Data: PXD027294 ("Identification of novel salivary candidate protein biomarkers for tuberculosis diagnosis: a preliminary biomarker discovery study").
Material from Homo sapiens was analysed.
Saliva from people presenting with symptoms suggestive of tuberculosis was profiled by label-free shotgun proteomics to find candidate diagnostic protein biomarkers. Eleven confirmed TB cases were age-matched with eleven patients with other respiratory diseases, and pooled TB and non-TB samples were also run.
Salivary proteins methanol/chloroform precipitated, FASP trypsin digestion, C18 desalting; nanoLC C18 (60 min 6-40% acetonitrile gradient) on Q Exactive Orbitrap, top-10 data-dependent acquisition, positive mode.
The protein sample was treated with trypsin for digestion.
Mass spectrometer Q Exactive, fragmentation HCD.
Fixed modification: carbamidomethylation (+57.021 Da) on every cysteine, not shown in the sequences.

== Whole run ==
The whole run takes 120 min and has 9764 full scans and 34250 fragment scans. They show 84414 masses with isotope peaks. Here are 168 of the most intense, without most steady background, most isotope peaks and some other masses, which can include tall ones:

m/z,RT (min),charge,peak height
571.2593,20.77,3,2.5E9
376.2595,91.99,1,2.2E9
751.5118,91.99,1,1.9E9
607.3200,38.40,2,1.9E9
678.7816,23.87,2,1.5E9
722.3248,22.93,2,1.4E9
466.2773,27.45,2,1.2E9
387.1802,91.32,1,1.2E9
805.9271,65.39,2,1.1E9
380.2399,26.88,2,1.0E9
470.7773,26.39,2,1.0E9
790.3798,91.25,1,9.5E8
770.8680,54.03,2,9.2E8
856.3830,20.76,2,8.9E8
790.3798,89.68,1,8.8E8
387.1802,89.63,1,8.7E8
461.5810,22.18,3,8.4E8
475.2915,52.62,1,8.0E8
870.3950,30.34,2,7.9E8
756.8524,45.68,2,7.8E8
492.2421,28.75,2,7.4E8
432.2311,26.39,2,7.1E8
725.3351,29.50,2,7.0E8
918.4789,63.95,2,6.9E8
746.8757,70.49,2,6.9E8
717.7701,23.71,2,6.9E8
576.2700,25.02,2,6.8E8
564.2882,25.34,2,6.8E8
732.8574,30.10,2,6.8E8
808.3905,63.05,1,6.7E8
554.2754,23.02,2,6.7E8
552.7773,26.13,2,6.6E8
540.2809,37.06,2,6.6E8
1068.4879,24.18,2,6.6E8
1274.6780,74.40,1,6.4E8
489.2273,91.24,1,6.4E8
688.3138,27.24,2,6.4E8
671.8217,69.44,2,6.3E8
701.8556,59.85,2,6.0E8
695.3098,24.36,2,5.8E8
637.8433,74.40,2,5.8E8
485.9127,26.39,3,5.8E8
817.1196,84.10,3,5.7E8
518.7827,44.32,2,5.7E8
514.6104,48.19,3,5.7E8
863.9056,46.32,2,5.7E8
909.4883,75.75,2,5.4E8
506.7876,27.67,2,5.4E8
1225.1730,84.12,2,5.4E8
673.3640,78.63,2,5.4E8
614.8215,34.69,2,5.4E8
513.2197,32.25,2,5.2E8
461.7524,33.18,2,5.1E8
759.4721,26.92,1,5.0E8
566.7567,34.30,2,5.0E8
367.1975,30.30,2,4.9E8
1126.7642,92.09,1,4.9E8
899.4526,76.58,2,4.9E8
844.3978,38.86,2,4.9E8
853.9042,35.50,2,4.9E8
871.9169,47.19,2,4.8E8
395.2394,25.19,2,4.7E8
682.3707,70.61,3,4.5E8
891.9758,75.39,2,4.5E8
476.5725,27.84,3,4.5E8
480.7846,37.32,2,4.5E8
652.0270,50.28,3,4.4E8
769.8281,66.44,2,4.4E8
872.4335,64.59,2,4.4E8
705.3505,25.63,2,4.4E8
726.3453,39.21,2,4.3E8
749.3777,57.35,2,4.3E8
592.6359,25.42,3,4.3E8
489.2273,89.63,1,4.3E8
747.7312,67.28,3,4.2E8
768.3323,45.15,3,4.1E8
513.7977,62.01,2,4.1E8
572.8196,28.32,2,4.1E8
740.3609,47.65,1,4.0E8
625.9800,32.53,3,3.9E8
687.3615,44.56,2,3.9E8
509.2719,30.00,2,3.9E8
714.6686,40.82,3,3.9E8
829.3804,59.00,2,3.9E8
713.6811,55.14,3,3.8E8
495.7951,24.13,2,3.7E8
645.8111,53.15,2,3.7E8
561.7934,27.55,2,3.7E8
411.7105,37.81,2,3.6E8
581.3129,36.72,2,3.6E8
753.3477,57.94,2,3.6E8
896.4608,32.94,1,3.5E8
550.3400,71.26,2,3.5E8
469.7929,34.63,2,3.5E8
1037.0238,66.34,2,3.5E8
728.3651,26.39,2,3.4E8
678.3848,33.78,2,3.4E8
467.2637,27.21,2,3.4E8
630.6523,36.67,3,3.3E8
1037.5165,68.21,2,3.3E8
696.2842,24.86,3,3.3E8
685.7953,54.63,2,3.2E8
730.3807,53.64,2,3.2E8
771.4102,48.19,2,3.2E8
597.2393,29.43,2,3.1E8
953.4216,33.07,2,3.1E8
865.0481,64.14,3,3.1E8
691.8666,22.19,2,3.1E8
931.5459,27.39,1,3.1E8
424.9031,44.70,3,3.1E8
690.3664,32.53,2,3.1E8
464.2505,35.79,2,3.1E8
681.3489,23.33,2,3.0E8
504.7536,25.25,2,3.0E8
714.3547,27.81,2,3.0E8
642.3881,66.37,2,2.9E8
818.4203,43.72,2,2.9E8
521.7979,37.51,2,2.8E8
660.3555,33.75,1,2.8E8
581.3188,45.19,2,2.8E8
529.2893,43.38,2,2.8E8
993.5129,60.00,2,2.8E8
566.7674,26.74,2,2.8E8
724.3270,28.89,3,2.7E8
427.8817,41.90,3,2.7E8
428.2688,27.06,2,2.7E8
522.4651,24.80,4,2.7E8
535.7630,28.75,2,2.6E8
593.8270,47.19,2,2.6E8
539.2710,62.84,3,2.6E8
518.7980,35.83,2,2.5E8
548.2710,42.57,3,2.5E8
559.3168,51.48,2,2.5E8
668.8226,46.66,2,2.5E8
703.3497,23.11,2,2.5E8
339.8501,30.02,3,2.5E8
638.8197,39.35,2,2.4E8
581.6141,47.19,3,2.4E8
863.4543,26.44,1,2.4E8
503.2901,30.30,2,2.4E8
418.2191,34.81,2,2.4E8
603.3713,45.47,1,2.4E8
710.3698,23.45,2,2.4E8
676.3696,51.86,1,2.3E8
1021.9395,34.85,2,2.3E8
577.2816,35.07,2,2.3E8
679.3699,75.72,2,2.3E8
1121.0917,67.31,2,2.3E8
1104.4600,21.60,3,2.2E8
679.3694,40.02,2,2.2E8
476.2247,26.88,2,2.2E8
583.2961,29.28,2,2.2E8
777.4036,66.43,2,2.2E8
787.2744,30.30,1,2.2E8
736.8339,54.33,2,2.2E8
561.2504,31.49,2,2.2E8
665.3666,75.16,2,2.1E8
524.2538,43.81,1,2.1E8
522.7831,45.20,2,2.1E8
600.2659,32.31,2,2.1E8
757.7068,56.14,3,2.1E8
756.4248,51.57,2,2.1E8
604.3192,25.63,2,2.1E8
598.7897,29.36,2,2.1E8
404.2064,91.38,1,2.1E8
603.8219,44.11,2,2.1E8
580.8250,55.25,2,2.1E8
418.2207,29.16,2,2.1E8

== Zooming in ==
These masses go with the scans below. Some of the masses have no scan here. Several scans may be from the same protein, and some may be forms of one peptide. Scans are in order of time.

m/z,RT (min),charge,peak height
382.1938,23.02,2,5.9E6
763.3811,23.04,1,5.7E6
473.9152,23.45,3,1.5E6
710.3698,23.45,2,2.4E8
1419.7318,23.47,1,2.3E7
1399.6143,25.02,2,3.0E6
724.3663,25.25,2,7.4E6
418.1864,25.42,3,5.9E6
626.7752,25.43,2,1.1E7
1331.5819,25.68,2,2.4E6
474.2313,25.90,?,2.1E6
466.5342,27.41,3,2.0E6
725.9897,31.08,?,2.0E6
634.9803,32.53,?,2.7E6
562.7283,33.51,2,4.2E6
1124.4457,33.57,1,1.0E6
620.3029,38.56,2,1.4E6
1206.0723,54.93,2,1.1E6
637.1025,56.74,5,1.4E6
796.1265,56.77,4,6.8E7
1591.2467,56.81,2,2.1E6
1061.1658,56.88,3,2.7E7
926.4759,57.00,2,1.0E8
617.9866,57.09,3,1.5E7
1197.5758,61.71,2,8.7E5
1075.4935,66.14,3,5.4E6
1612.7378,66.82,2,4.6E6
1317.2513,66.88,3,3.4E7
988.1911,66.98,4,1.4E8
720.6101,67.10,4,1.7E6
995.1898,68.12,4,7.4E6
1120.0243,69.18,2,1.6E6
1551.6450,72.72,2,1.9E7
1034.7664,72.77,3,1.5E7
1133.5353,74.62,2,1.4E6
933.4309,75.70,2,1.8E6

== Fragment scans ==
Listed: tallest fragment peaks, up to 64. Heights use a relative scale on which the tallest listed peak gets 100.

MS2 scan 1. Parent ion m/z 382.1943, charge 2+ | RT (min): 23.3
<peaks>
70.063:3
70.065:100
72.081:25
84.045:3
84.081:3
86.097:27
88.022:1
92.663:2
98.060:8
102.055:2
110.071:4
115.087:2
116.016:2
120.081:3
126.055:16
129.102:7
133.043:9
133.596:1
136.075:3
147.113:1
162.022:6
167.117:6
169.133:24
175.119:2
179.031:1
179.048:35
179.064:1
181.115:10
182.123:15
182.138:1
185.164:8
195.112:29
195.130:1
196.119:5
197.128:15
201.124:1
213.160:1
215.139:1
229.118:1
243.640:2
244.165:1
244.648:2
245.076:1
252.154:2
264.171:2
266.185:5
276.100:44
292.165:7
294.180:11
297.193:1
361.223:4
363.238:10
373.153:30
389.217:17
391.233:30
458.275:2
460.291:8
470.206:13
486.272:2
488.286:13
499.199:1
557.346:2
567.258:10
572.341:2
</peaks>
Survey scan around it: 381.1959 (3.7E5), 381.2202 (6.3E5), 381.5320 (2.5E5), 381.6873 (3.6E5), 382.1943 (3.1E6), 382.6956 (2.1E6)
Proposed sequence: VPPPPPC
Estimated probability: 95%
Close rivals: none close
Protein: Immunoglobulin alpha-2 heavy chain (P0DOX2) (or a close relative)
What each peak is: 70.065 -> immonium P | 72.081 -> immonium V | 133.043 -> immonium C(cam) | 167.117 -> internal PP-CO | 169.133 -> a2 | 179.048 -> y1 | 195.112 -> internal PP | 197.128 -> b2 | 266.185 -> a3 | 276.100 -> y2 | 292.165 -> internal PPP | 294.180 -> b3 | 363.238 -> a4 | 373.153 -> y3 | 389.217 -> internal PPPP | 391.233 -> b4 | 460.291 -> a5 | 470.206 -> y4 | 486.272 -> internal PPPPP | 488.286 -> b5 | 567.258 -> y5

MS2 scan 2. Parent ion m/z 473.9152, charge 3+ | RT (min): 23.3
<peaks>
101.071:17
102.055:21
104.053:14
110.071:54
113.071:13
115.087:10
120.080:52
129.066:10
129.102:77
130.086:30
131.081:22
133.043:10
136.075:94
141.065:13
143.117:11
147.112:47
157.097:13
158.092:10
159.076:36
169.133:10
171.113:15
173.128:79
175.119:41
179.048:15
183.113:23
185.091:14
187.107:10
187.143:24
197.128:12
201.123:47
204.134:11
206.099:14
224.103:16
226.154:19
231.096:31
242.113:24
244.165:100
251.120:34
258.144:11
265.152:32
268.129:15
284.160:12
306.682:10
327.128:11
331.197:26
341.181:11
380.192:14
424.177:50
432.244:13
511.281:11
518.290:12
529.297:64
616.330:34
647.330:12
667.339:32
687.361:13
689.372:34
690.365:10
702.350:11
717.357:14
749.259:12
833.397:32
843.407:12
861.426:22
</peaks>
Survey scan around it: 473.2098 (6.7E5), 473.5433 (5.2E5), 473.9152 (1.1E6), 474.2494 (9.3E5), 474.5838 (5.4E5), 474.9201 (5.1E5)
Proposed sequence: GTTVTVSSASPTSPK
Estimated probability: 99%
Close rivals: none close
Protein: Immunoglobulin alpha-2 heavy chain (P0DOX2)
What each peak is: 129.102 -> y1-H2O | 130.086 -> y1-NH3 | 131.081 -> a2 | 141.065 -> b2-H2O | 147.112 -> y1 | 157.097 -> y3-H2O²⁺ | 159.076 -> b2 | 226.154 -> y2-H2O | 242.113 -> b3-H2O | 244.165 -> y2 | 265.152 -> y5²⁺ | 331.197 -> y3 | 341.181 -> b4-H2O | 432.244 -> y4 | 511.281 -> y5-H2O | 529.297 -> y5 | 616.330 -> y6 | 687.361 -> y7 | 861.426 -> y9

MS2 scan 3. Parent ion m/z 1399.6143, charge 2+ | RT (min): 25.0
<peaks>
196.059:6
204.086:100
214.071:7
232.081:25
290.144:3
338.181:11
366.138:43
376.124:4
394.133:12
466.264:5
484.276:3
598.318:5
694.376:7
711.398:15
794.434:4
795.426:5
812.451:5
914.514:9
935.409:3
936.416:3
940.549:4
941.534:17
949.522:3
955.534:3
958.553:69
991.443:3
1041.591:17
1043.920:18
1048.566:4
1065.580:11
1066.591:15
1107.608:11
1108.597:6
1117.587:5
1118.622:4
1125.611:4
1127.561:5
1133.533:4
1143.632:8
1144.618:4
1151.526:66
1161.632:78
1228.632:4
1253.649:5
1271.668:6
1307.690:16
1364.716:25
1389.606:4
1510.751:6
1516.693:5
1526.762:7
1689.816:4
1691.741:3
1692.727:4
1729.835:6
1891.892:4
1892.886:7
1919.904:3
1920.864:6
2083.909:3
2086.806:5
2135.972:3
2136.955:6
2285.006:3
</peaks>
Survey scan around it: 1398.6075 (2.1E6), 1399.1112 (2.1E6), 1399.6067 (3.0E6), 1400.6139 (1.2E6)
Proposed sequence: TPLTANITK plus an N-glycan near 1840 Da; its composition is open
Estimated probability: 90%
Close rivals: none close
Protein: Immunoglobulin alpha-2 heavy chain (P0DOX2) (or a close relative)
What each peak is: 204.086 -> HexNAc | 366.138 -> HexHexNAc | 466.264 -> b5-H2O | 484.276 -> b5 | 598.318 -> b6 | 694.376 -> b7-NH3 | 711.398 -> b7 | 794.434 -> b8-H2O | 795.426 -> b8-NH3 | 812.451 -> b8 | 958.553 -> Y0 | 1161.632 -> Y1 | 1364.716 -> Y2 | 1526.762 -> Y3

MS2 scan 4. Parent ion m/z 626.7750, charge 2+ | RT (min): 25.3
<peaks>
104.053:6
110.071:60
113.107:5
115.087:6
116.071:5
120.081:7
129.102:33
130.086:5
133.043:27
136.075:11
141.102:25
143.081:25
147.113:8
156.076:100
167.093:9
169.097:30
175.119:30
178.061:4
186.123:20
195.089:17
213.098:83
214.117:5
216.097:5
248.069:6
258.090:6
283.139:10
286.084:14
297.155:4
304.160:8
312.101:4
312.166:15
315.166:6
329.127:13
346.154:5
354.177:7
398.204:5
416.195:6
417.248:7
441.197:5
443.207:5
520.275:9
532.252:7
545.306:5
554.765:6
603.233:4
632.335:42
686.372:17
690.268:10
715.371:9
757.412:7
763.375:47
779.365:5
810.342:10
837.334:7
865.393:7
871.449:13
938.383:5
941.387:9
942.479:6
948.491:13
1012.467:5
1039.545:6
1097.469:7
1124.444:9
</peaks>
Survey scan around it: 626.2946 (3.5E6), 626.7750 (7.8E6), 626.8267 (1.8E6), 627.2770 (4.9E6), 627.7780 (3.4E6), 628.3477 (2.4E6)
Proposed sequence: KGETFSCMVGH
Estimated probability: 99%
Close rivals: none close
Protein: Immunoglobulin alpha-2 heavy chain (P0DOX2) (or a close relative)
What each peak is: 104.053 -> immonium M | 110.071 -> immonium H | 120.081 -> immonium F | 133.043 -> immonium C(cam) | 156.076 -> y1 | 169.097 -> b2-NH3 | 186.123 -> b2 | 195.089 -> y2-H2O | 213.098 -> y2 | 248.069 -> internal SC | 297.155 -> b3-H2O | 312.166 -> y3 | 315.166 -> b3 | 398.204 -> b4-H2O | 443.207 -> y4 | 603.233 -> y5 | 690.268 -> y6 | 810.342 -> b7 | 837.334 -> y7 | 938.383 -> y8 | 941.387 -> b8 | 1097.469 -> b10 | 1124.444 -> y10

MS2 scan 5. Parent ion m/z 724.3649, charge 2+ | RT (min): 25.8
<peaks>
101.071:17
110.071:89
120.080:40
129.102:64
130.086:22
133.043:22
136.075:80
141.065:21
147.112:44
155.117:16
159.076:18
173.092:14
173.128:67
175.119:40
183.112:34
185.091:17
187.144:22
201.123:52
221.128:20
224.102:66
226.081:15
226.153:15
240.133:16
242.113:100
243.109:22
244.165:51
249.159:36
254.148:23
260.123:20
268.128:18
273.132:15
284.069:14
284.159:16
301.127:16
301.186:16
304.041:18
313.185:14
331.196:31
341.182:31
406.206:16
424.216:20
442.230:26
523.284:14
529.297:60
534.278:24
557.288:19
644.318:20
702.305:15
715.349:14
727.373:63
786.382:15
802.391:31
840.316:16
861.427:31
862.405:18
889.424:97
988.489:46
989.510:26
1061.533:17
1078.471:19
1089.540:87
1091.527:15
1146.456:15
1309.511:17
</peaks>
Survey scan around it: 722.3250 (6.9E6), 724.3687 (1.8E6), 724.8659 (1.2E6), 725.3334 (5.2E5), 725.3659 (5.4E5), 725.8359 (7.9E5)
Against scan 2, the neutral mass is about 27.99 Da heavier. Shared peaks include scan 2's b2, y1, y2, y3 and y5. Shifted by that mass: that scan's y6 to 644.318, y9 to 889.424.
Proposed sequence: GTTVTVSSAS(+27.99)PTSPK
Estimated probability: 85%
Close rivals: something unlisted (confidence 15%)
Protein: Immunoglobulin alpha-2 heavy chain (P0DOX2)
What each peak is: 129.102 -> y1-H2O | 130.086 -> y1-NH3 | 141.065 -> b2-H2O | 147.112 -> y1 | 159.076 -> b2 | 226.153 -> y2-H2O | 242.113 -> b3-H2O | 244.165 -> y2 | 260.123 -> b3 | 313.185 -> y3-H2O | 331.196 -> y3 | 341.182 -> b4-H2O | 442.230 -> b5-H2O | 529.297 -> y5 | 644.318 -> y6 | 802.391 -> y8 | 889.424 -> y9 | 988.489 -> y10 | 1089.540 -> y11

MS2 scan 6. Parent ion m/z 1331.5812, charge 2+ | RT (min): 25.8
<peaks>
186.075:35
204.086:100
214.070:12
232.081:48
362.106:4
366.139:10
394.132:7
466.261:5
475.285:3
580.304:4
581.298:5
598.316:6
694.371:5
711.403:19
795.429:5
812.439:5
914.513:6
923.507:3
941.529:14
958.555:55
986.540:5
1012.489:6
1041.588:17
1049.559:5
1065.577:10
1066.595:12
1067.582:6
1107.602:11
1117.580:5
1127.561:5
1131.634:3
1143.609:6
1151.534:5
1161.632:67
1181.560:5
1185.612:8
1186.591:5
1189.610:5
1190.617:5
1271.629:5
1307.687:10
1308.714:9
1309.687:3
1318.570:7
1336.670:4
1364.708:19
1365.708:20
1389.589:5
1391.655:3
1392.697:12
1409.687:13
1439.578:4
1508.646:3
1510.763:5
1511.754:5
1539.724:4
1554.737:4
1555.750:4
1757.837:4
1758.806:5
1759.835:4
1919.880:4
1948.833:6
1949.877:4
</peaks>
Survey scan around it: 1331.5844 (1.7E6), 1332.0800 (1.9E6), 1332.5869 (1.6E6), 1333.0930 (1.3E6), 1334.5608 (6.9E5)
Proposed sequence: TPLTANITK, glycosylated (about 1703 Da of glycan, composition uncertain), taking the precursor as the M+1 isotope peak
Estimated probability: 90%
Close rivals: none close
Protein: Immunoglobulin alpha-2 heavy chain (P0DOX2) (or a close relative)
What each peak is: 186.075 -> HexNAc-H2O | 204.086 -> HexNAc | 366.139 -> HexHexNAc | 466.261 -> b5-H2O | 475.285 -> y4 | 580.304 -> b6-H2O | 581.298 -> b6-NH3 | 598.316 -> b6 | 694.371 -> b7-NH3 | 711.403 -> b7 | 795.429 -> b8-NH3 | 812.439 -> b8 | 958.555 -> Y0 | 1161.632 -> Y1 | 1364.708 -> Y2 | 1365.708 -> Y2+i

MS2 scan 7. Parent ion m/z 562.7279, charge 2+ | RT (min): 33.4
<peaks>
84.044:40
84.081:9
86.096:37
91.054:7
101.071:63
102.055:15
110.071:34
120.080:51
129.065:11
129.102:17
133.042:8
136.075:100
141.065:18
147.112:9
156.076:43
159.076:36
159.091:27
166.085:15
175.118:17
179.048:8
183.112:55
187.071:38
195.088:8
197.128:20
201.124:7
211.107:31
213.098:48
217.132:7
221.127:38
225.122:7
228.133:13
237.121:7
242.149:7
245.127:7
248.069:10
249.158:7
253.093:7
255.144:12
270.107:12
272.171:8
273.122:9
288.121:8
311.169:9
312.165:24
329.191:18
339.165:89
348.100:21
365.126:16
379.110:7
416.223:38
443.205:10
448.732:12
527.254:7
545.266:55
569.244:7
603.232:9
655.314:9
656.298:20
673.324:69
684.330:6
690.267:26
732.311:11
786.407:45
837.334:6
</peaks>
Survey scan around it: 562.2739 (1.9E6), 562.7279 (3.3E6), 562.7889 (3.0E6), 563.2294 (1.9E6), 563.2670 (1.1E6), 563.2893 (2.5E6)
Compared with scan 4, the neutral mass is about 128.09 Da lighter. Shared peaks include scan 4's y1, y2, y3, y4, y5, y6 and y7. Shifted by that mass: that scan's b3 to 187.071 (b2 here).
Proposed sequence: GETFSCMVGH
Estimated probability: 99%
Close rivals: none close
Protein: Immunoglobulin alpha-2 heavy chain (P0DOX2) (or a close relative)
What each peak is: 84.044 -> immonium E-H2O | 102.055 -> immonium E | 110.071 -> immonium H | 120.080 -> immonium F | 133.042 -> immonium C(cam) | 156.076 -> y1 | 159.076 -> a2 | 187.071 -> b2 | 195.088 -> y2-H2O | 213.098 -> y2 | 270.107 -> b3-H2O | 288.121 -> b3 | 312.165 -> y3 | 379.110 -> internal SCM | 443.205 -> y4 | 603.232 -> y5 | 690.267 -> y6 | 837.334 -> y7

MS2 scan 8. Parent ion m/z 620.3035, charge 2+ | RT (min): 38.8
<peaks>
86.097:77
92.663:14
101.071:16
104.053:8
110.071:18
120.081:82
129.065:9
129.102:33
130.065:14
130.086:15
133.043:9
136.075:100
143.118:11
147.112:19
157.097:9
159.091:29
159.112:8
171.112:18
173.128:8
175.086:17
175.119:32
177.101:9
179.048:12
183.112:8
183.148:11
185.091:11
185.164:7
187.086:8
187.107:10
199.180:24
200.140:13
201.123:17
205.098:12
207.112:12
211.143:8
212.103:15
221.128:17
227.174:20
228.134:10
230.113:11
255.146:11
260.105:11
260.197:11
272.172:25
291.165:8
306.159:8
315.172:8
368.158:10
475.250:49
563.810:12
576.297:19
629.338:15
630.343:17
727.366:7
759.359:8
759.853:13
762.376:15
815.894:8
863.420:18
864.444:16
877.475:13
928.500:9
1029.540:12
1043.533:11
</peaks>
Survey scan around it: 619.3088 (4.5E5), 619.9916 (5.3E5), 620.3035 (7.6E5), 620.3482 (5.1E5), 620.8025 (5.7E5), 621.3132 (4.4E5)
Proposed sequence: GATFTWTPSSGK
Estimated probability: 99%
Close rivals: none close
Protein: Immunoglobulin alpha-2 heavy chain (P0DOX2) (or a close relative)
What each peak is: 101.071 -> a2 | 120.081 -> immonium F | 129.065 -> b2 | 129.102 -> y1-H2O | 130.086 -> y1-NH3 | 147.112 -> y1 | 159.091 -> immonium W | 187.107 -> y2-NH3 | 212.103 -> b3-H2O | 230.113 -> b3 | 291.165 -> y3 | 475.250 -> y5 | 576.297 -> y6 | 762.376 -> y7 | 863.420 -> y8

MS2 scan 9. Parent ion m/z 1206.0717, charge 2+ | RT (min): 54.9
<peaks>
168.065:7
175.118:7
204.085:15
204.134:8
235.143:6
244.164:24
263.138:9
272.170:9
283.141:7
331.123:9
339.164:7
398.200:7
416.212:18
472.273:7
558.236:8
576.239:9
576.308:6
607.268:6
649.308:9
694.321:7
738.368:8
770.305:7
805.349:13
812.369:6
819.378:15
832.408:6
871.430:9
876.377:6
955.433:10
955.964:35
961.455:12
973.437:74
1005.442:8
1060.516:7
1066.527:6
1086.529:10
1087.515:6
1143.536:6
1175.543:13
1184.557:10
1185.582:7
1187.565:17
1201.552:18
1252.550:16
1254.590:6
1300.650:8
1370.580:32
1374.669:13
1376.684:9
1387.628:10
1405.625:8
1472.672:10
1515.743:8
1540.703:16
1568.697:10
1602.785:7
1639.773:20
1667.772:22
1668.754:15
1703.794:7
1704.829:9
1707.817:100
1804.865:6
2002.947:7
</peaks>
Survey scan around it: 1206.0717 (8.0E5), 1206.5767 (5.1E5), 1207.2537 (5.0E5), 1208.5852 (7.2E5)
Proposed sequence: ASGDLYTTSSQLTLPATQCPDGK
Estimated probability: 99%
Close rivals: none close
Protein: Immunoglobulin alpha-2 heavy chain (P0DOX2) (or a close relative)
What each peak is: 204.134 -> y2 | 331.123 -> b4 | 398.200 -> y4-H2O | 416.212 -> y4 | 558.236 -> y5-H2O | 576.239 -> y5 | 607.268 -> b6 | 805.349 -> y7 | 876.377 -> y8 | 955.433 -> y9-H2O | 973.437 -> y9 | 1086.529 -> y10 | 1187.565 -> y11 | 1300.650 -> y12 | 1515.743 -> y14 | 1602.785 -> y15 | 1703.794 -> y16 | 1707.817 -> b17 | 1804.865 -> y17

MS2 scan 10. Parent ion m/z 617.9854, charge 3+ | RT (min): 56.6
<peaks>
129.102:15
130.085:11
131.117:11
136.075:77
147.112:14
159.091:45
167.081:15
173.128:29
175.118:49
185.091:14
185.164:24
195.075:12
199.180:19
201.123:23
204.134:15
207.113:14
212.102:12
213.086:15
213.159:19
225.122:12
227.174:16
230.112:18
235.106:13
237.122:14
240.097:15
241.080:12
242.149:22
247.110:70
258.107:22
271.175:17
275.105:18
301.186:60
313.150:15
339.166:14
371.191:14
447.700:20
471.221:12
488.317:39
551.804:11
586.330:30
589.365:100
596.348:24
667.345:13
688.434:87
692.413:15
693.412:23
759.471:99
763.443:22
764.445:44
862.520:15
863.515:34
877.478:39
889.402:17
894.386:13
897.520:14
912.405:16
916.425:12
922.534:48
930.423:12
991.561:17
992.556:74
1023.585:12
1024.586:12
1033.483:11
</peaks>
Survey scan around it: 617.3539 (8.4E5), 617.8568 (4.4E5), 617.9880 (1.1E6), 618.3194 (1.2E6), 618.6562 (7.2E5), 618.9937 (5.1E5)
Proposed sequence: QEPSQGTTTYAVTSILR
Estimated probability: 99%
Close rivals: none close
Protein: Immunoglobulin alpha-2 heavy chain (P0DOX2) (or a close relative)
What each peak is: 136.075 -> immonium Y | 175.118 -> y1 | 230.112 -> a2 | 240.097 -> b2-H2O | 241.080 -> b2-NH3 | 258.107 -> b2 | 271.175 -> y2-NH3 | 313.150 -> internal PSQ | 471.221 -> internal PSQGT | 488.317 -> y4 | 589.365 -> y5 | 688.434 -> y6 | 759.471 -> y7 | 912.405 -> b9-H2O | 922.534 -> y8 | 1023.585 -> y9 | 1024.586 -> y9+i

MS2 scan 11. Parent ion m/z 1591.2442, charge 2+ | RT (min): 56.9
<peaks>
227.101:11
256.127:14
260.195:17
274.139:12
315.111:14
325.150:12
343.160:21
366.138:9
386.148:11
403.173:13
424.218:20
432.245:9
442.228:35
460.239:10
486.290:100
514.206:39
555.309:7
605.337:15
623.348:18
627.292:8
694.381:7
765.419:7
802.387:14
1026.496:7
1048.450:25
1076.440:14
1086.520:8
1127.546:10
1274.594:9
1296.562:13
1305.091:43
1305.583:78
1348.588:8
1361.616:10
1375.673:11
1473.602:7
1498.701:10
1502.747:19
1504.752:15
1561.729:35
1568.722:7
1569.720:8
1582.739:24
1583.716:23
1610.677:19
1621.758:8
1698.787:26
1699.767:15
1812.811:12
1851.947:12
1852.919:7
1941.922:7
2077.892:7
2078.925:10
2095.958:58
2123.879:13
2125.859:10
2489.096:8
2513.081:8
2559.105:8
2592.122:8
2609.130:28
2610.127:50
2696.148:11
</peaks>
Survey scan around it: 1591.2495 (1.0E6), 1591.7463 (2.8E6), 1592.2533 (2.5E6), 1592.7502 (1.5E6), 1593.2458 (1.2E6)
Proposed sequence: SVSSVLPGCAQPWNHGETFTCTAAHPELK
Estimated probability: 99%
Close rivals: none close
Protein: Immunoglobulin alpha-2 heavy chain (P0DOX2) (or a close relative)
What each peak is: 227.101 -> internal PE | 256.127 -> b3-H2O | 260.195 -> y2 | 274.139 -> b3 | 315.111 -> internal PGC | 343.160 -> b4-H2O | 386.148 -> internal PGCA | 432.245 -> a5 | 442.228 -> b5-H2O | 460.239 -> b5 | 486.290 -> y4 | 514.206 -> internal PGCAQ | 555.309 -> b6-H2O | 605.337 -> y5-H2O | 623.348 -> y5 | 694.381 -> y6 | 765.419 -> y7 | 1026.496 -> y9 | 1086.520 -> b11 | 1127.546 -> y10 | 1274.594 -> y11 | 1296.562 -> y23-NH3²⁺ | 1305.091 -> y23²⁺ | 1305.583 -> y23²⁺+i | 1348.588 -> b25²⁺ | 1361.616 -> y24²⁺ | 1375.673 -> y12 | 1561.729 -> y14 | 1582.739 -> precursor-NH3²⁺ | 1698.787 -> y15 | 1812.811 -> y16 | 2078.925 -> y18-NH3 | 2095.958 -> y18 | 2559.105 -> b24 | 2592.122 -> y23-NH3 | 2609.130 -> y23 | 2610.127 -> y23+i | 2696.148 -> b25

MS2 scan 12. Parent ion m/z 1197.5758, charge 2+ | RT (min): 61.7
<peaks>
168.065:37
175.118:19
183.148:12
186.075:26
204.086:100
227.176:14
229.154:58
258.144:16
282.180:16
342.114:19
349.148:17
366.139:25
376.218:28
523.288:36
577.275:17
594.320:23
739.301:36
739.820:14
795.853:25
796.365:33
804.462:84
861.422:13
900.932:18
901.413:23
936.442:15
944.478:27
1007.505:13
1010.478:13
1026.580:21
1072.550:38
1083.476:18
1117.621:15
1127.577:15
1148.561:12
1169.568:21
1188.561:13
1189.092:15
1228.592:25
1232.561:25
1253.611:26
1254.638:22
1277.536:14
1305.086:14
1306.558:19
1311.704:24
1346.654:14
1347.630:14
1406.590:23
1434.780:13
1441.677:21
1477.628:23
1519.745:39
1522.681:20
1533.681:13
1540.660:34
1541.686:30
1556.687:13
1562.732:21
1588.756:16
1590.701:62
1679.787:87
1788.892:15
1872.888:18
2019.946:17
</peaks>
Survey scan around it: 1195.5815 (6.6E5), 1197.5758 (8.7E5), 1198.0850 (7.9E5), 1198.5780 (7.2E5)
Proposed sequence: none found

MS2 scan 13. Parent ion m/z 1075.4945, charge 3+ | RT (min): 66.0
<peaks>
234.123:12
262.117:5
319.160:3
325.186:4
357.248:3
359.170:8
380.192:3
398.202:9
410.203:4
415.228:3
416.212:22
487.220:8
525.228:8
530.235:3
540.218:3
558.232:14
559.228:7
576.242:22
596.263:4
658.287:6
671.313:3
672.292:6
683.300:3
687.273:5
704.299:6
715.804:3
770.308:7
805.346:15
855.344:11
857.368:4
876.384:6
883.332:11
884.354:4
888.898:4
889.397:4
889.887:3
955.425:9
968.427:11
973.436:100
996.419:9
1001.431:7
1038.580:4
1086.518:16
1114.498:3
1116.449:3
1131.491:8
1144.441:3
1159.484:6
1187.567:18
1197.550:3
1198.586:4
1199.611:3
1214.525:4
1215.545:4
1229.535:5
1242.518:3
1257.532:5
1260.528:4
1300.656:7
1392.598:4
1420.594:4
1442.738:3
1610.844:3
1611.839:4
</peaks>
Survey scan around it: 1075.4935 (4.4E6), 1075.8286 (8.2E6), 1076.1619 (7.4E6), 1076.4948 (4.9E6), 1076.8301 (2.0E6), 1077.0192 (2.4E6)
Proposed sequence: none found

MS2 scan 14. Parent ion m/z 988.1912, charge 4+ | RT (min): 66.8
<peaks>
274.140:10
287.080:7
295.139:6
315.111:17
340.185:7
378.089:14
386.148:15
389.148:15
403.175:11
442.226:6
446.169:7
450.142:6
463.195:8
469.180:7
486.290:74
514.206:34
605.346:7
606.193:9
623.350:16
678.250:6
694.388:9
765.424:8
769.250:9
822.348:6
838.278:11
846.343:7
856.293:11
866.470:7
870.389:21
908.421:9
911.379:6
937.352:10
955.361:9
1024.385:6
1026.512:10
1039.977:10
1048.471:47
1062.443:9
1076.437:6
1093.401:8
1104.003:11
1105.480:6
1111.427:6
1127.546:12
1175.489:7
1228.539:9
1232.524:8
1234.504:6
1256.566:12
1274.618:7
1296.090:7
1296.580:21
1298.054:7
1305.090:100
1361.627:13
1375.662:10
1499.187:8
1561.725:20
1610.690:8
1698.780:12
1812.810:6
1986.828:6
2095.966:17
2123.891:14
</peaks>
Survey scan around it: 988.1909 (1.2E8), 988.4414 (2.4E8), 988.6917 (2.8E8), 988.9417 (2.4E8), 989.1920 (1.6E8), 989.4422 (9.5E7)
Compared with scan 11, the neutral mass is about 768.26 Da heavier. The peaks in common include scan 11's y11, y12, y14, y15, y16, y18, y23²⁺ and y24²⁺.
Proposed sequence: DLCGCYSVSSVLPGCAQPWNHGETFTCTAAHPELK
Estimated probability: 99%
Close rivals: none close
Protein: Immunoglobulin alpha-2 heavy chain (P0DOX2) (or a close relative)
What each peak is: 274.140 -> internal SVS | 315.111 -> internal PGC | 340.185 -> internal PEL | 378.089 -> internal CGC | 386.148 -> internal PGCA | 389.148 -> b3 | 446.169 -> b4 | 486.290 -> y4 | 514.206 -> internal PGCAQ | 605.346 -> y5-H2O | 606.193 -> b5 | 623.350 -> y5 | 694.388 -> y6 | 765.424 -> y7 | 838.278 -> b7-H2O | 856.293 -> b7 | 866.470 -> y8 | 870.389 -> y23³⁺ | 937.352 -> b8-H2O | 955.361 -> b8 | 1024.385 -> b9-H2O | 1026.512 -> y9 | 1039.977 -> y18-NH3²⁺ | 1048.471 -> y18²⁺ | 1104.003 -> y19-NH3²⁺ | 1111.427 -> b10-H2O | 1127.546 -> y10 | 1256.566 -> y22²⁺ | 1274.618 -> y11 | 1296.090 -> y23-H2O²⁺ | 1296.580 -> y23-NH3²⁺ | 1305.090 -> y23²⁺ | 1361.627 -> y24²⁺ | 1375.662 -> y12 | 1561.725 -> y14 | 1698.780 -> y15 | 1812.810 -> y16 | 2095.966 -> y18

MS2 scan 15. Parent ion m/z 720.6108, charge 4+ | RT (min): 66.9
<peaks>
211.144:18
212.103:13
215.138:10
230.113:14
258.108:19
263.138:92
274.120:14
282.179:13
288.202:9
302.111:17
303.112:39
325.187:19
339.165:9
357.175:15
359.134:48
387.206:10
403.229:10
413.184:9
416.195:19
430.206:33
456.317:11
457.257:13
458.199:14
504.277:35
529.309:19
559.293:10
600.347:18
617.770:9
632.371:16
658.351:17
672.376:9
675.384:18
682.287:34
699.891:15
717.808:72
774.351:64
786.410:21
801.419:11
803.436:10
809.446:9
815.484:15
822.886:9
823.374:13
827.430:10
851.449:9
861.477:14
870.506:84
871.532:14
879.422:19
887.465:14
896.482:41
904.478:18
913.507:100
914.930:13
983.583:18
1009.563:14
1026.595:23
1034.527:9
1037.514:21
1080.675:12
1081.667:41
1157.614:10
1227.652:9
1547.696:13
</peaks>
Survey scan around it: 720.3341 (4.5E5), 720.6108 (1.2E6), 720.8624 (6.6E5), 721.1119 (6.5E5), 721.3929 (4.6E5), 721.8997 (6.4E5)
Proposed sequence: KGETFSCMVGHEALPLAFTQK(+43.01)TIDR
Estimated probability: 90%
Close rivals: none close
Protein: Immunoglobulin alpha-2 heavy chain (P0DOX2) (or a close relative)
What each peak is: 282.179 -> internal ALP | 403.229 -> y3 | 504.277 -> y4 | 617.770 -> b11²⁺ | 658.351 -> y5-NH3 | 682.287 -> b12²⁺ | 717.808 -> b13²⁺ | 774.351 -> b14²⁺ | 786.410 -> y6-NH3 | 803.436 -> y6 | 879.422 -> b16²⁺ | 887.465 -> y7-NH3 | 904.478 -> y7 | 914.930 -> b17²⁺ | 1034.527 -> y8-NH3 | 1547.696 -> b14

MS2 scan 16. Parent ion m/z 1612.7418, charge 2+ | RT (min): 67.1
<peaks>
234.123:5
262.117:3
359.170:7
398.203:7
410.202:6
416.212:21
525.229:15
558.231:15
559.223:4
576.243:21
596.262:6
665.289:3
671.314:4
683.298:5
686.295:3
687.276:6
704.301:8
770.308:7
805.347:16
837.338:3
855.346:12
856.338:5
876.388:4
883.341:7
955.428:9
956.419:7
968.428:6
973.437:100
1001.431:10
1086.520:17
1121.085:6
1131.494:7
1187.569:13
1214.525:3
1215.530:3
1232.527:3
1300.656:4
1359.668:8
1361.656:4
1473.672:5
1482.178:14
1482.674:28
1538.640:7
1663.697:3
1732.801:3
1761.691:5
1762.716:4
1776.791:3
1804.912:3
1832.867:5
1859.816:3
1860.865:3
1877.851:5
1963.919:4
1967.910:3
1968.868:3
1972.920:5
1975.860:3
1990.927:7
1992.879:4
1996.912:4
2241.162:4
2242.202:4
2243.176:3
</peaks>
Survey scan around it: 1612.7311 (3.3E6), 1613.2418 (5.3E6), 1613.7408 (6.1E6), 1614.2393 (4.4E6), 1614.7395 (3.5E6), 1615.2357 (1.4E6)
Proposed sequence: NFPPSQDASGDLYTTSS(+27.99)QLTLPATQCPDGK
Estimated probability: 15%
Close rivals: NFPPSQDASGDLYTTS(+27.99)SQLTLPATQCPDGK (confidence 10%); NFPPSQDASGDLYTT(+27.99)SSQLTLPATQCPDGK (confidence 5%); NFPPSQDASGDLYT(+27.99)TSSQLTLPATQCPDGK (confidence 5%); something unlisted (confidence 65%)
The doubt is over which residue is modified.
Protein: Immunoglobulin alpha-2 heavy chain (P0DOX2) (or a close relative), if the peptide is right
What each peak is (first sequence): 234.123 -> a2 | 262.117 -> b2 | 359.170 -> b3 | 398.203 -> y4-H2O | 410.202 -> internal PPSQ | 416.212 -> y4 | 525.229 -> internal PPSQD | 558.231 -> y5-H2O | 576.243 -> y5 | 596.262 -> internal PPSQDA | 671.314 -> b6 | 686.295 -> y6-H2O | 687.276 -> y6-NH3 | 704.301 -> y6 | 805.347 -> y7 | 876.388 -> y8 | 955.428 -> y9-H2O | 956.419 -> y9-NH3 | 973.437 -> y9 | 1001.431 -> b10 | 1086.520 -> y10 | 1187.569 -> y11 | 1300.656 -> y12 | 1473.672 -> y28-NH3²⁺ | 1482.178 -> y28²⁺ | 1482.674 -> y28²⁺+i | 1832.867 -> y17

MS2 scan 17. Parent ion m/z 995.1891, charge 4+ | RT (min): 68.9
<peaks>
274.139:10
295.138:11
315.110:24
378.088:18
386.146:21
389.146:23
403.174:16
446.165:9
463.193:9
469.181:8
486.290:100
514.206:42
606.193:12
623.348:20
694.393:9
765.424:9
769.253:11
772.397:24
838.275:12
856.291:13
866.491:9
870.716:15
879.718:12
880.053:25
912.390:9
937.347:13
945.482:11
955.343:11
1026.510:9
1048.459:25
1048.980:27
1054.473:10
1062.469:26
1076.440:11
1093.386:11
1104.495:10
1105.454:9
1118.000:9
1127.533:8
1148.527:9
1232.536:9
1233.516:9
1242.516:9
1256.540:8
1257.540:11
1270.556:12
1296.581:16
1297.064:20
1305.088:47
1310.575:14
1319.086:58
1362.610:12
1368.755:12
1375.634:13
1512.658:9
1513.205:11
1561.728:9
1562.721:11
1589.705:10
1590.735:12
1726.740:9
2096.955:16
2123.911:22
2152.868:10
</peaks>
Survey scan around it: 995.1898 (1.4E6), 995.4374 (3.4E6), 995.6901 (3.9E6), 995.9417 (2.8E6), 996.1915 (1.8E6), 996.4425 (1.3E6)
Relative to scan 14, the neutral mass is about 27.99 Da heavier. Recurring here: scan 14's b7, b8, y4, y5, y6, y7, y9 and y10. Shifted by that mass, divided by the ion's charge: scan 14's y14 to 1589.705, y18²⁺ to 1062.469, y22²⁺ to 1270.556, y23²⁺ to 1319.086, y23³⁺ to 879.718.
Proposed sequence: DLCGCYSVSSVLPGCAQPWNHGET(+27.99)FTCTAAHPELK
Estimated probability: 70%
Close rivals: DLCGCYSVSSVLPGCAQPWNHGETFT(+27.99)CTAAHPELK (confidence 10%); something unlisted (confidence 20%)
The doubt is over which residue is modified.
Protein: Immunoglobulin alpha-2 heavy chain (P0DOX2) (or a close relative), if the peptide is right
What each peak is (first sequence): 274.139 -> internal SVS | 315.110 -> internal PGC | 378.088 -> internal CGC | 386.146 -> internal PGCA | 389.146 -> b3 | 446.165 -> b4 | 486.290 -> y4 | 514.206 -> internal PGCAQ | 606.193 -> b5 | 623.348 -> y5 | 694.393 -> y6 | 765.424 -> y7 | 769.253 -> b6 | 838.275 -> b7-H2O | 856.291 -> b7 | 879.718 -> y23³⁺ | 880.053 -> y23³⁺+i | 912.390 -> y16-NH3²⁺ | 937.347 -> b8-H2O | 955.343 -> b8 | 1026.510 -> y9 | 1062.469 -> y18²⁺ | 1118.000 -> y19-NH3²⁺ | 1127.533 -> y10 | 1233.516 -> y21-NH3²⁺ | 1270.556 -> y22²⁺ | 1310.575 -> y23-NH3²⁺ | 1319.086 -> y23²⁺ | 1375.634 -> y24²⁺ | 1561.728 -> y28²⁺ | 1589.705 -> y14 | 1726.740 -> b16 | 2123.911 -> y18

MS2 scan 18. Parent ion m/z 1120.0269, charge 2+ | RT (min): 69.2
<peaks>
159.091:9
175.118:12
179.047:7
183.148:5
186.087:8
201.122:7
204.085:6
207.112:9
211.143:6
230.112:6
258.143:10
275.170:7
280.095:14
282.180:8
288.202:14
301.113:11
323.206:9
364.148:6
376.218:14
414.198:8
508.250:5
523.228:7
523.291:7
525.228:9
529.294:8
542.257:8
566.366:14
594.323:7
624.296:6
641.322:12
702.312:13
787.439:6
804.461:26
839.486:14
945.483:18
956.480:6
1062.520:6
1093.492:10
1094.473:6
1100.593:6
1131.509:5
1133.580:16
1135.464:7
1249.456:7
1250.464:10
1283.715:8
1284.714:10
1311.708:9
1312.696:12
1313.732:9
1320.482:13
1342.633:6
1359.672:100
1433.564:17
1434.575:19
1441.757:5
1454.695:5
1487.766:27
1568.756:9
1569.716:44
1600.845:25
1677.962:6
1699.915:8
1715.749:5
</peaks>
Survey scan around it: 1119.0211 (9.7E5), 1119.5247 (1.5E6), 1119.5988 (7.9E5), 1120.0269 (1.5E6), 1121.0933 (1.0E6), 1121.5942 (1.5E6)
Proposed sequence: GETFSCM(+15.99)VGHEALPLAFTQK
Estimated probability: 90%
Close rivals: none close
Protein: Immunoglobulin alpha-2 heavy chain (P0DOX2) (or a close relative)
What each peak is: 258.143 -> y2-NH3 | 275.170 -> y2 | 376.218 -> y3 | 523.291 -> y4 | 594.323 -> y5 | 787.439 -> y7-NH3 | 804.461 -> y7 | 1100.593 -> y10-NH3 | 1311.708 -> y12

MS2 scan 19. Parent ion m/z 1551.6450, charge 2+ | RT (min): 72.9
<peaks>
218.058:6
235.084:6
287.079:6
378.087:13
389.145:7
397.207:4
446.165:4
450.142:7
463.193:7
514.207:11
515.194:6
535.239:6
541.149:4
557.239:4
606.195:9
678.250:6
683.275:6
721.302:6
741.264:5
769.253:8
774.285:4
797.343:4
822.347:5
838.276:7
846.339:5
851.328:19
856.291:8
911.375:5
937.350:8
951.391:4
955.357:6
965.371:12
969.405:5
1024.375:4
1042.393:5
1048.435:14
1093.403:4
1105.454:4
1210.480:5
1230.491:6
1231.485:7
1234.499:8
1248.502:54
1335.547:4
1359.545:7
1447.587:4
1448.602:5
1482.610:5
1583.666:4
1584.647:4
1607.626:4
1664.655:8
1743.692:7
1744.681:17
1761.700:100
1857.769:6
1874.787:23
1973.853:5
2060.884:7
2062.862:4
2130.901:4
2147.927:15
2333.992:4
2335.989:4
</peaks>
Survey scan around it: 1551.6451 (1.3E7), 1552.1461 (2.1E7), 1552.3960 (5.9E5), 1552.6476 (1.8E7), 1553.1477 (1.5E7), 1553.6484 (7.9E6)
Relative to scan 14, the neutral mass is about 847.46 Da lighter. Recurring here: that scan's b3, b4, b5, b7 and b8. Moved by the same mass: that scan's y15 to 851.328 (y7 here), y16 to 965.371 (y8 here), y18 to 1248.502 (y10 here).
Proposed sequence: DLCGCYSVSSVLPGCAQPWNHGETFTC
Estimated probability: 99%
Close rivals: none close
Protein: Immunoglobulin alpha-2 heavy chain (P0DOX2) (or a close relative)
What each peak is: 218.058 -> internal CG | 378.087 -> internal CGC | 389.145 -> b3 | 446.165 -> b4 | 514.207 -> internal PGCAQ | 535.239 -> internal PWNH | 541.149 -> internal CGCY | 606.195 -> b5 | 721.302 -> internal PWNHGE | 741.264 -> a6 | 769.253 -> b6 | 838.276 -> b7-H2O | 851.328 -> y7 | 856.291 -> b7 | 937.350 -> b8-H2O | 955.357 -> b8 | 965.371 -> y8 | 1024.375 -> b9-H2O | 1042.393 -> b9 | 1210.480 -> b11-H2O | 1230.491 -> y10-H2O | 1231.485 -> y10-NH3 | 1248.502 -> y10 | 1359.545 -> y11-NH3 | 1447.587 -> y12 | 1448.602 -> y12+i | 1607.626 -> y13 | 1664.655 -> y14 | 1743.692 -> y15-H2O | 1744.681 -> y15-NH3 | 1761.700 -> y15 | 1857.769 -> y16-NH3 | 1874.787 -> y16 | 1973.853 -> y17 | 2060.884 -> y18 | 2130.901 -> y19-NH3 | 2147.927 -> y19 | 2333.992 -> y21

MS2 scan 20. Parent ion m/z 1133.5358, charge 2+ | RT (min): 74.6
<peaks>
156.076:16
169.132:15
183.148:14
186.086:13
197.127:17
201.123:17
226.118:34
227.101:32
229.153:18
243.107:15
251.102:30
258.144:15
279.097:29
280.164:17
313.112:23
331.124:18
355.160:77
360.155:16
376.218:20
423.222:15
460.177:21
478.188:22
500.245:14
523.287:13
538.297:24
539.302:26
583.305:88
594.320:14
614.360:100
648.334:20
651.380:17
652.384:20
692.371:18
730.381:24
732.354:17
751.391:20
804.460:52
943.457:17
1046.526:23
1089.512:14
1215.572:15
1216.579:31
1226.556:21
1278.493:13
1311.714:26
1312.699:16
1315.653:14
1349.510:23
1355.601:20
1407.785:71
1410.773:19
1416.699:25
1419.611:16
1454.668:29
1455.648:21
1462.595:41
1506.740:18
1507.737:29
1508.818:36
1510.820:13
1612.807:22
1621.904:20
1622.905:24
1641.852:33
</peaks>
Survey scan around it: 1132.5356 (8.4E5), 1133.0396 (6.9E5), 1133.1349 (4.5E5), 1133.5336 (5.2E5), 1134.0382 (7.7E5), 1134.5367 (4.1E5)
Against scan 18, this peptide measures about 27.02 Da heavier. The peaks in common include scan 18's y3, y4, y5, y7 and y12.
Proposed sequence: (+43.01)-GETFSCMVGHEALPLAFTQK
Estimated probability: 85%
Close rivals: something unlisted (confidence 15%)
Protein: Immunoglobulin alpha-2 heavy chain (P0DOX2) (or a close relative)
What each peak is: 258.144 -> y2-NH3 | 313.112 -> b3-H2O | 331.124 -> b3 | 376.218 -> y3 | 460.177 -> b4-H2O | 478.188 -> b4 | 523.287 -> y4 | 594.320 -> y5 | 804.460 -> y7 | 1278.493 -> b11 | 1311.714 -> y12 | 1349.510 -> b12 | 1410.773 -> y13 | 1462.595 -> b13

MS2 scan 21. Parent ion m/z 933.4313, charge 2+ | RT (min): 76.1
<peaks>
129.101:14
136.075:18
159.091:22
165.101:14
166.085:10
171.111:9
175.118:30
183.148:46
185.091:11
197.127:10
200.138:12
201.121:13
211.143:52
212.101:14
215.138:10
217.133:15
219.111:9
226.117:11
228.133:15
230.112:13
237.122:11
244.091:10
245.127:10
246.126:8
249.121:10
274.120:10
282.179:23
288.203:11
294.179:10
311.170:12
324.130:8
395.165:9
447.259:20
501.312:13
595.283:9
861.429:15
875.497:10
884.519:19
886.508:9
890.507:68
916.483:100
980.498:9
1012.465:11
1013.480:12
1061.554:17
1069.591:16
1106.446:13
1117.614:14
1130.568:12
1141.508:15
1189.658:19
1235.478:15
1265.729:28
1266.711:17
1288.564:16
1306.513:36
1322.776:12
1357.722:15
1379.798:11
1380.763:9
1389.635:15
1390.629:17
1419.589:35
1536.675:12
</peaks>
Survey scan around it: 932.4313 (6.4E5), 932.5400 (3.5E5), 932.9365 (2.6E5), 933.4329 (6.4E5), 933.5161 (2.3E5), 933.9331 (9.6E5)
Proposed sequence: GETFSCMVGHEALPLAF
Estimated probability: 75%
Close rivals: something unlisted (confidence 25%)
Protein: Immunoglobulin alpha-2 heavy chain (P0DOX2) (or a close relative), if the peptide is right
What each peak is: 166.085 -> y1 | 219.111 -> y2-H2O | 237.122 -> y2 | 447.259 -> y4 | 1106.446 -> b10 | 1235.478 -> b11 | 1306.513 -> b12 | 1419.589 -> b13

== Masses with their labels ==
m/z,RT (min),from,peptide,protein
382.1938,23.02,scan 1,VPPPPPC,Immunoglobulin alpha-2 heavy chain (P0DOX2) (or a close relative)
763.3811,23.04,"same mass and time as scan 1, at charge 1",VPPPPPC,Immunoglobulin alpha-2 heavy chain (P0DOX2) (or a close relative)
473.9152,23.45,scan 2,GTTVTVSSASPTSPK,Immunoglobulin alpha-2 heavy chain (P0DOX2)
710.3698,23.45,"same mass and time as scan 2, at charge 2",GTTVTVSSASPTSPK,Immunoglobulin alpha-2 heavy chain (P0DOX2)
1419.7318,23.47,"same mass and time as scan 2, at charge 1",GTTVTVSSASPTSPK,Immunoglobulin alpha-2 heavy chain (P0DOX2)
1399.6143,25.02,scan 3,"TPLTANITK with an N-glycan of about 1840 Da, composition not settled",Immunoglobulin alpha-2 heavy chain (P0DOX2) (or a close relative)
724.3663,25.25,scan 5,GTTVTVSSAS(+27.99)PTSPK,Immunoglobulin alpha-2 heavy chain (P0DOX2)
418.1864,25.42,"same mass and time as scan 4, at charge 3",KGETFSCMVGH,Immunoglobulin alpha-2 heavy chain (P0DOX2) (or a close relative)
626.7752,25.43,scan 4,KGETFSCMVGH,Immunoglobulin alpha-2 heavy chain (P0DOX2) (or a close relative)
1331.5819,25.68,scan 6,"TPLTANITK plus an N-glycan near 1703 Da; its composition is open, taking the precursor as the M+1 isotope peak",Immunoglobulin alpha-2 heavy chain (P0DOX2) (or a close relative)
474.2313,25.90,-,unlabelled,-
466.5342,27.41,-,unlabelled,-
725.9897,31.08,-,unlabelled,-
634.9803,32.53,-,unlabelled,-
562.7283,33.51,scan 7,GETFSCMVGH,Immunoglobulin alpha-2 heavy chain (P0DOX2) (or a close relative)
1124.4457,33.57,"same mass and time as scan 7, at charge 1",GETFSCMVGH,Immunoglobulin alpha-2 heavy chain (P0DOX2) (or a close relative)
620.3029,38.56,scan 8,GATFTWTPSSGK,Immunoglobulin alpha-2 heavy chain (P0DOX2) (or a close relative)
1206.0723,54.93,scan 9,ASGDLYTTSSQLTLPATQCPDGK,Immunoglobulin alpha-2 heavy chain (P0DOX2) (or a close relative)
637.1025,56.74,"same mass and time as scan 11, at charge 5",SVSSVLPGCAQPWNHGETFTCTAAHPELK,Immunoglobulin alpha-2 heavy chain (P0DOX2) (or a close relative)
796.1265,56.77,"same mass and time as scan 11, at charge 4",SVSSVLPGCAQPWNHGETFTCTAAHPELK,Immunoglobulin alpha-2 heavy chain (P0DOX2) (or a close relative)
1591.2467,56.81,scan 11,SVSSVLPGCAQPWNHGETFTCTAAHPELK,Immunoglobulin alpha-2 heavy chain (P0DOX2) (or a close relative)
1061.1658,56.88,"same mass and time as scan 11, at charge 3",SVSSVLPGCAQPWNHGETFTCTAAHPELK,Immunoglobulin alpha-2 heavy chain (P0DOX2) (or a close relative)
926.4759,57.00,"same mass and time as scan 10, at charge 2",QEPSQGTTTYAVTSILR,Immunoglobulin alpha-2 heavy chain (P0DOX2) (or a close relative)
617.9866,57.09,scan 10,QEPSQGTTTYAVTSILR,Immunoglobulin alpha-2 heavy chain (P0DOX2) (or a close relative)
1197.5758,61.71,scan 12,unlabelled,-
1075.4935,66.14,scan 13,unlabelled,-
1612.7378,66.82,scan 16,NFPPSQDASGDLYTTSS(+27.99)QLTLPATQCPDGK (only a guess),"Immunoglobulin alpha-2 heavy chain (P0DOX2) (or a close relative), if the peptide is right"
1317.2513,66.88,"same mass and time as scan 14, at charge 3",DLCGCYSVSSVLPGCAQPWNHGETFTCTAAHPELK,Immunoglobulin alpha-2 heavy chain (P0DOX2) (or a close relative)
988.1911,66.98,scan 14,DLCGCYSVSSVLPGCAQPWNHGETFTCTAAHPELK,Immunoglobulin alpha-2 heavy chain (P0DOX2) (or a close relative)
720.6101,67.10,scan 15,KGETFSCMVGHEALPLAFTQK(+43.01)TIDR,Immunoglobulin alpha-2 heavy chain (P0DOX2) (or a close relative)
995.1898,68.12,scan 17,DLCGCYSVSSVLPGCAQPWNHGET(+27.99)FTCTAAHPELK (uncertain),"Immunoglobulin alpha-2 heavy chain (P0DOX2) (or a close relative), if the peptide is right"
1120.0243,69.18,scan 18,GETFSCM(+15.99)VGHEALPLAFTQK,Immunoglobulin alpha-2 heavy chain (P0DOX2) (or a close relative)
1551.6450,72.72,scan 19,DLCGCYSVSSVLPGCAQPWNHGETFTC,Immunoglobulin alpha-2 heavy chain (P0DOX2) (or a close relative)
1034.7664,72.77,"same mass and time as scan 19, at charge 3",DLCGCYSVSSVLPGCAQPWNHGETFTC,Immunoglobulin alpha-2 heavy chain (P0DOX2) (or a close relative)
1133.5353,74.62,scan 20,(+43.01)-GETFSCMVGHEALPLAFTQK,Immunoglobulin alpha-2 heavy chain (P0DOX2) (or a close relative)
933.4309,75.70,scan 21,GETFSCMVGHEALPLAF (uncertain),"Immunoglobulin alpha-2 heavy chain (P0DOX2) (or a close relative), if the peptide is right"

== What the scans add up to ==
- Scans 1, 2, 3, 4, 5, 6, 7, 8, 9, 10, 11, 14, 15, 18, 19 and 20: 13 peptides of Immunoglobulin alpha-2 heavy chain (P0DOX2). These scans cover residues 108-122, 174-196, 218-224, 259-270, 280-323, 385-401 and 409-433 of its 455 residues. 12 of the peptides could also come from a close relative. Scans 16, 17 and 21 may belong here too.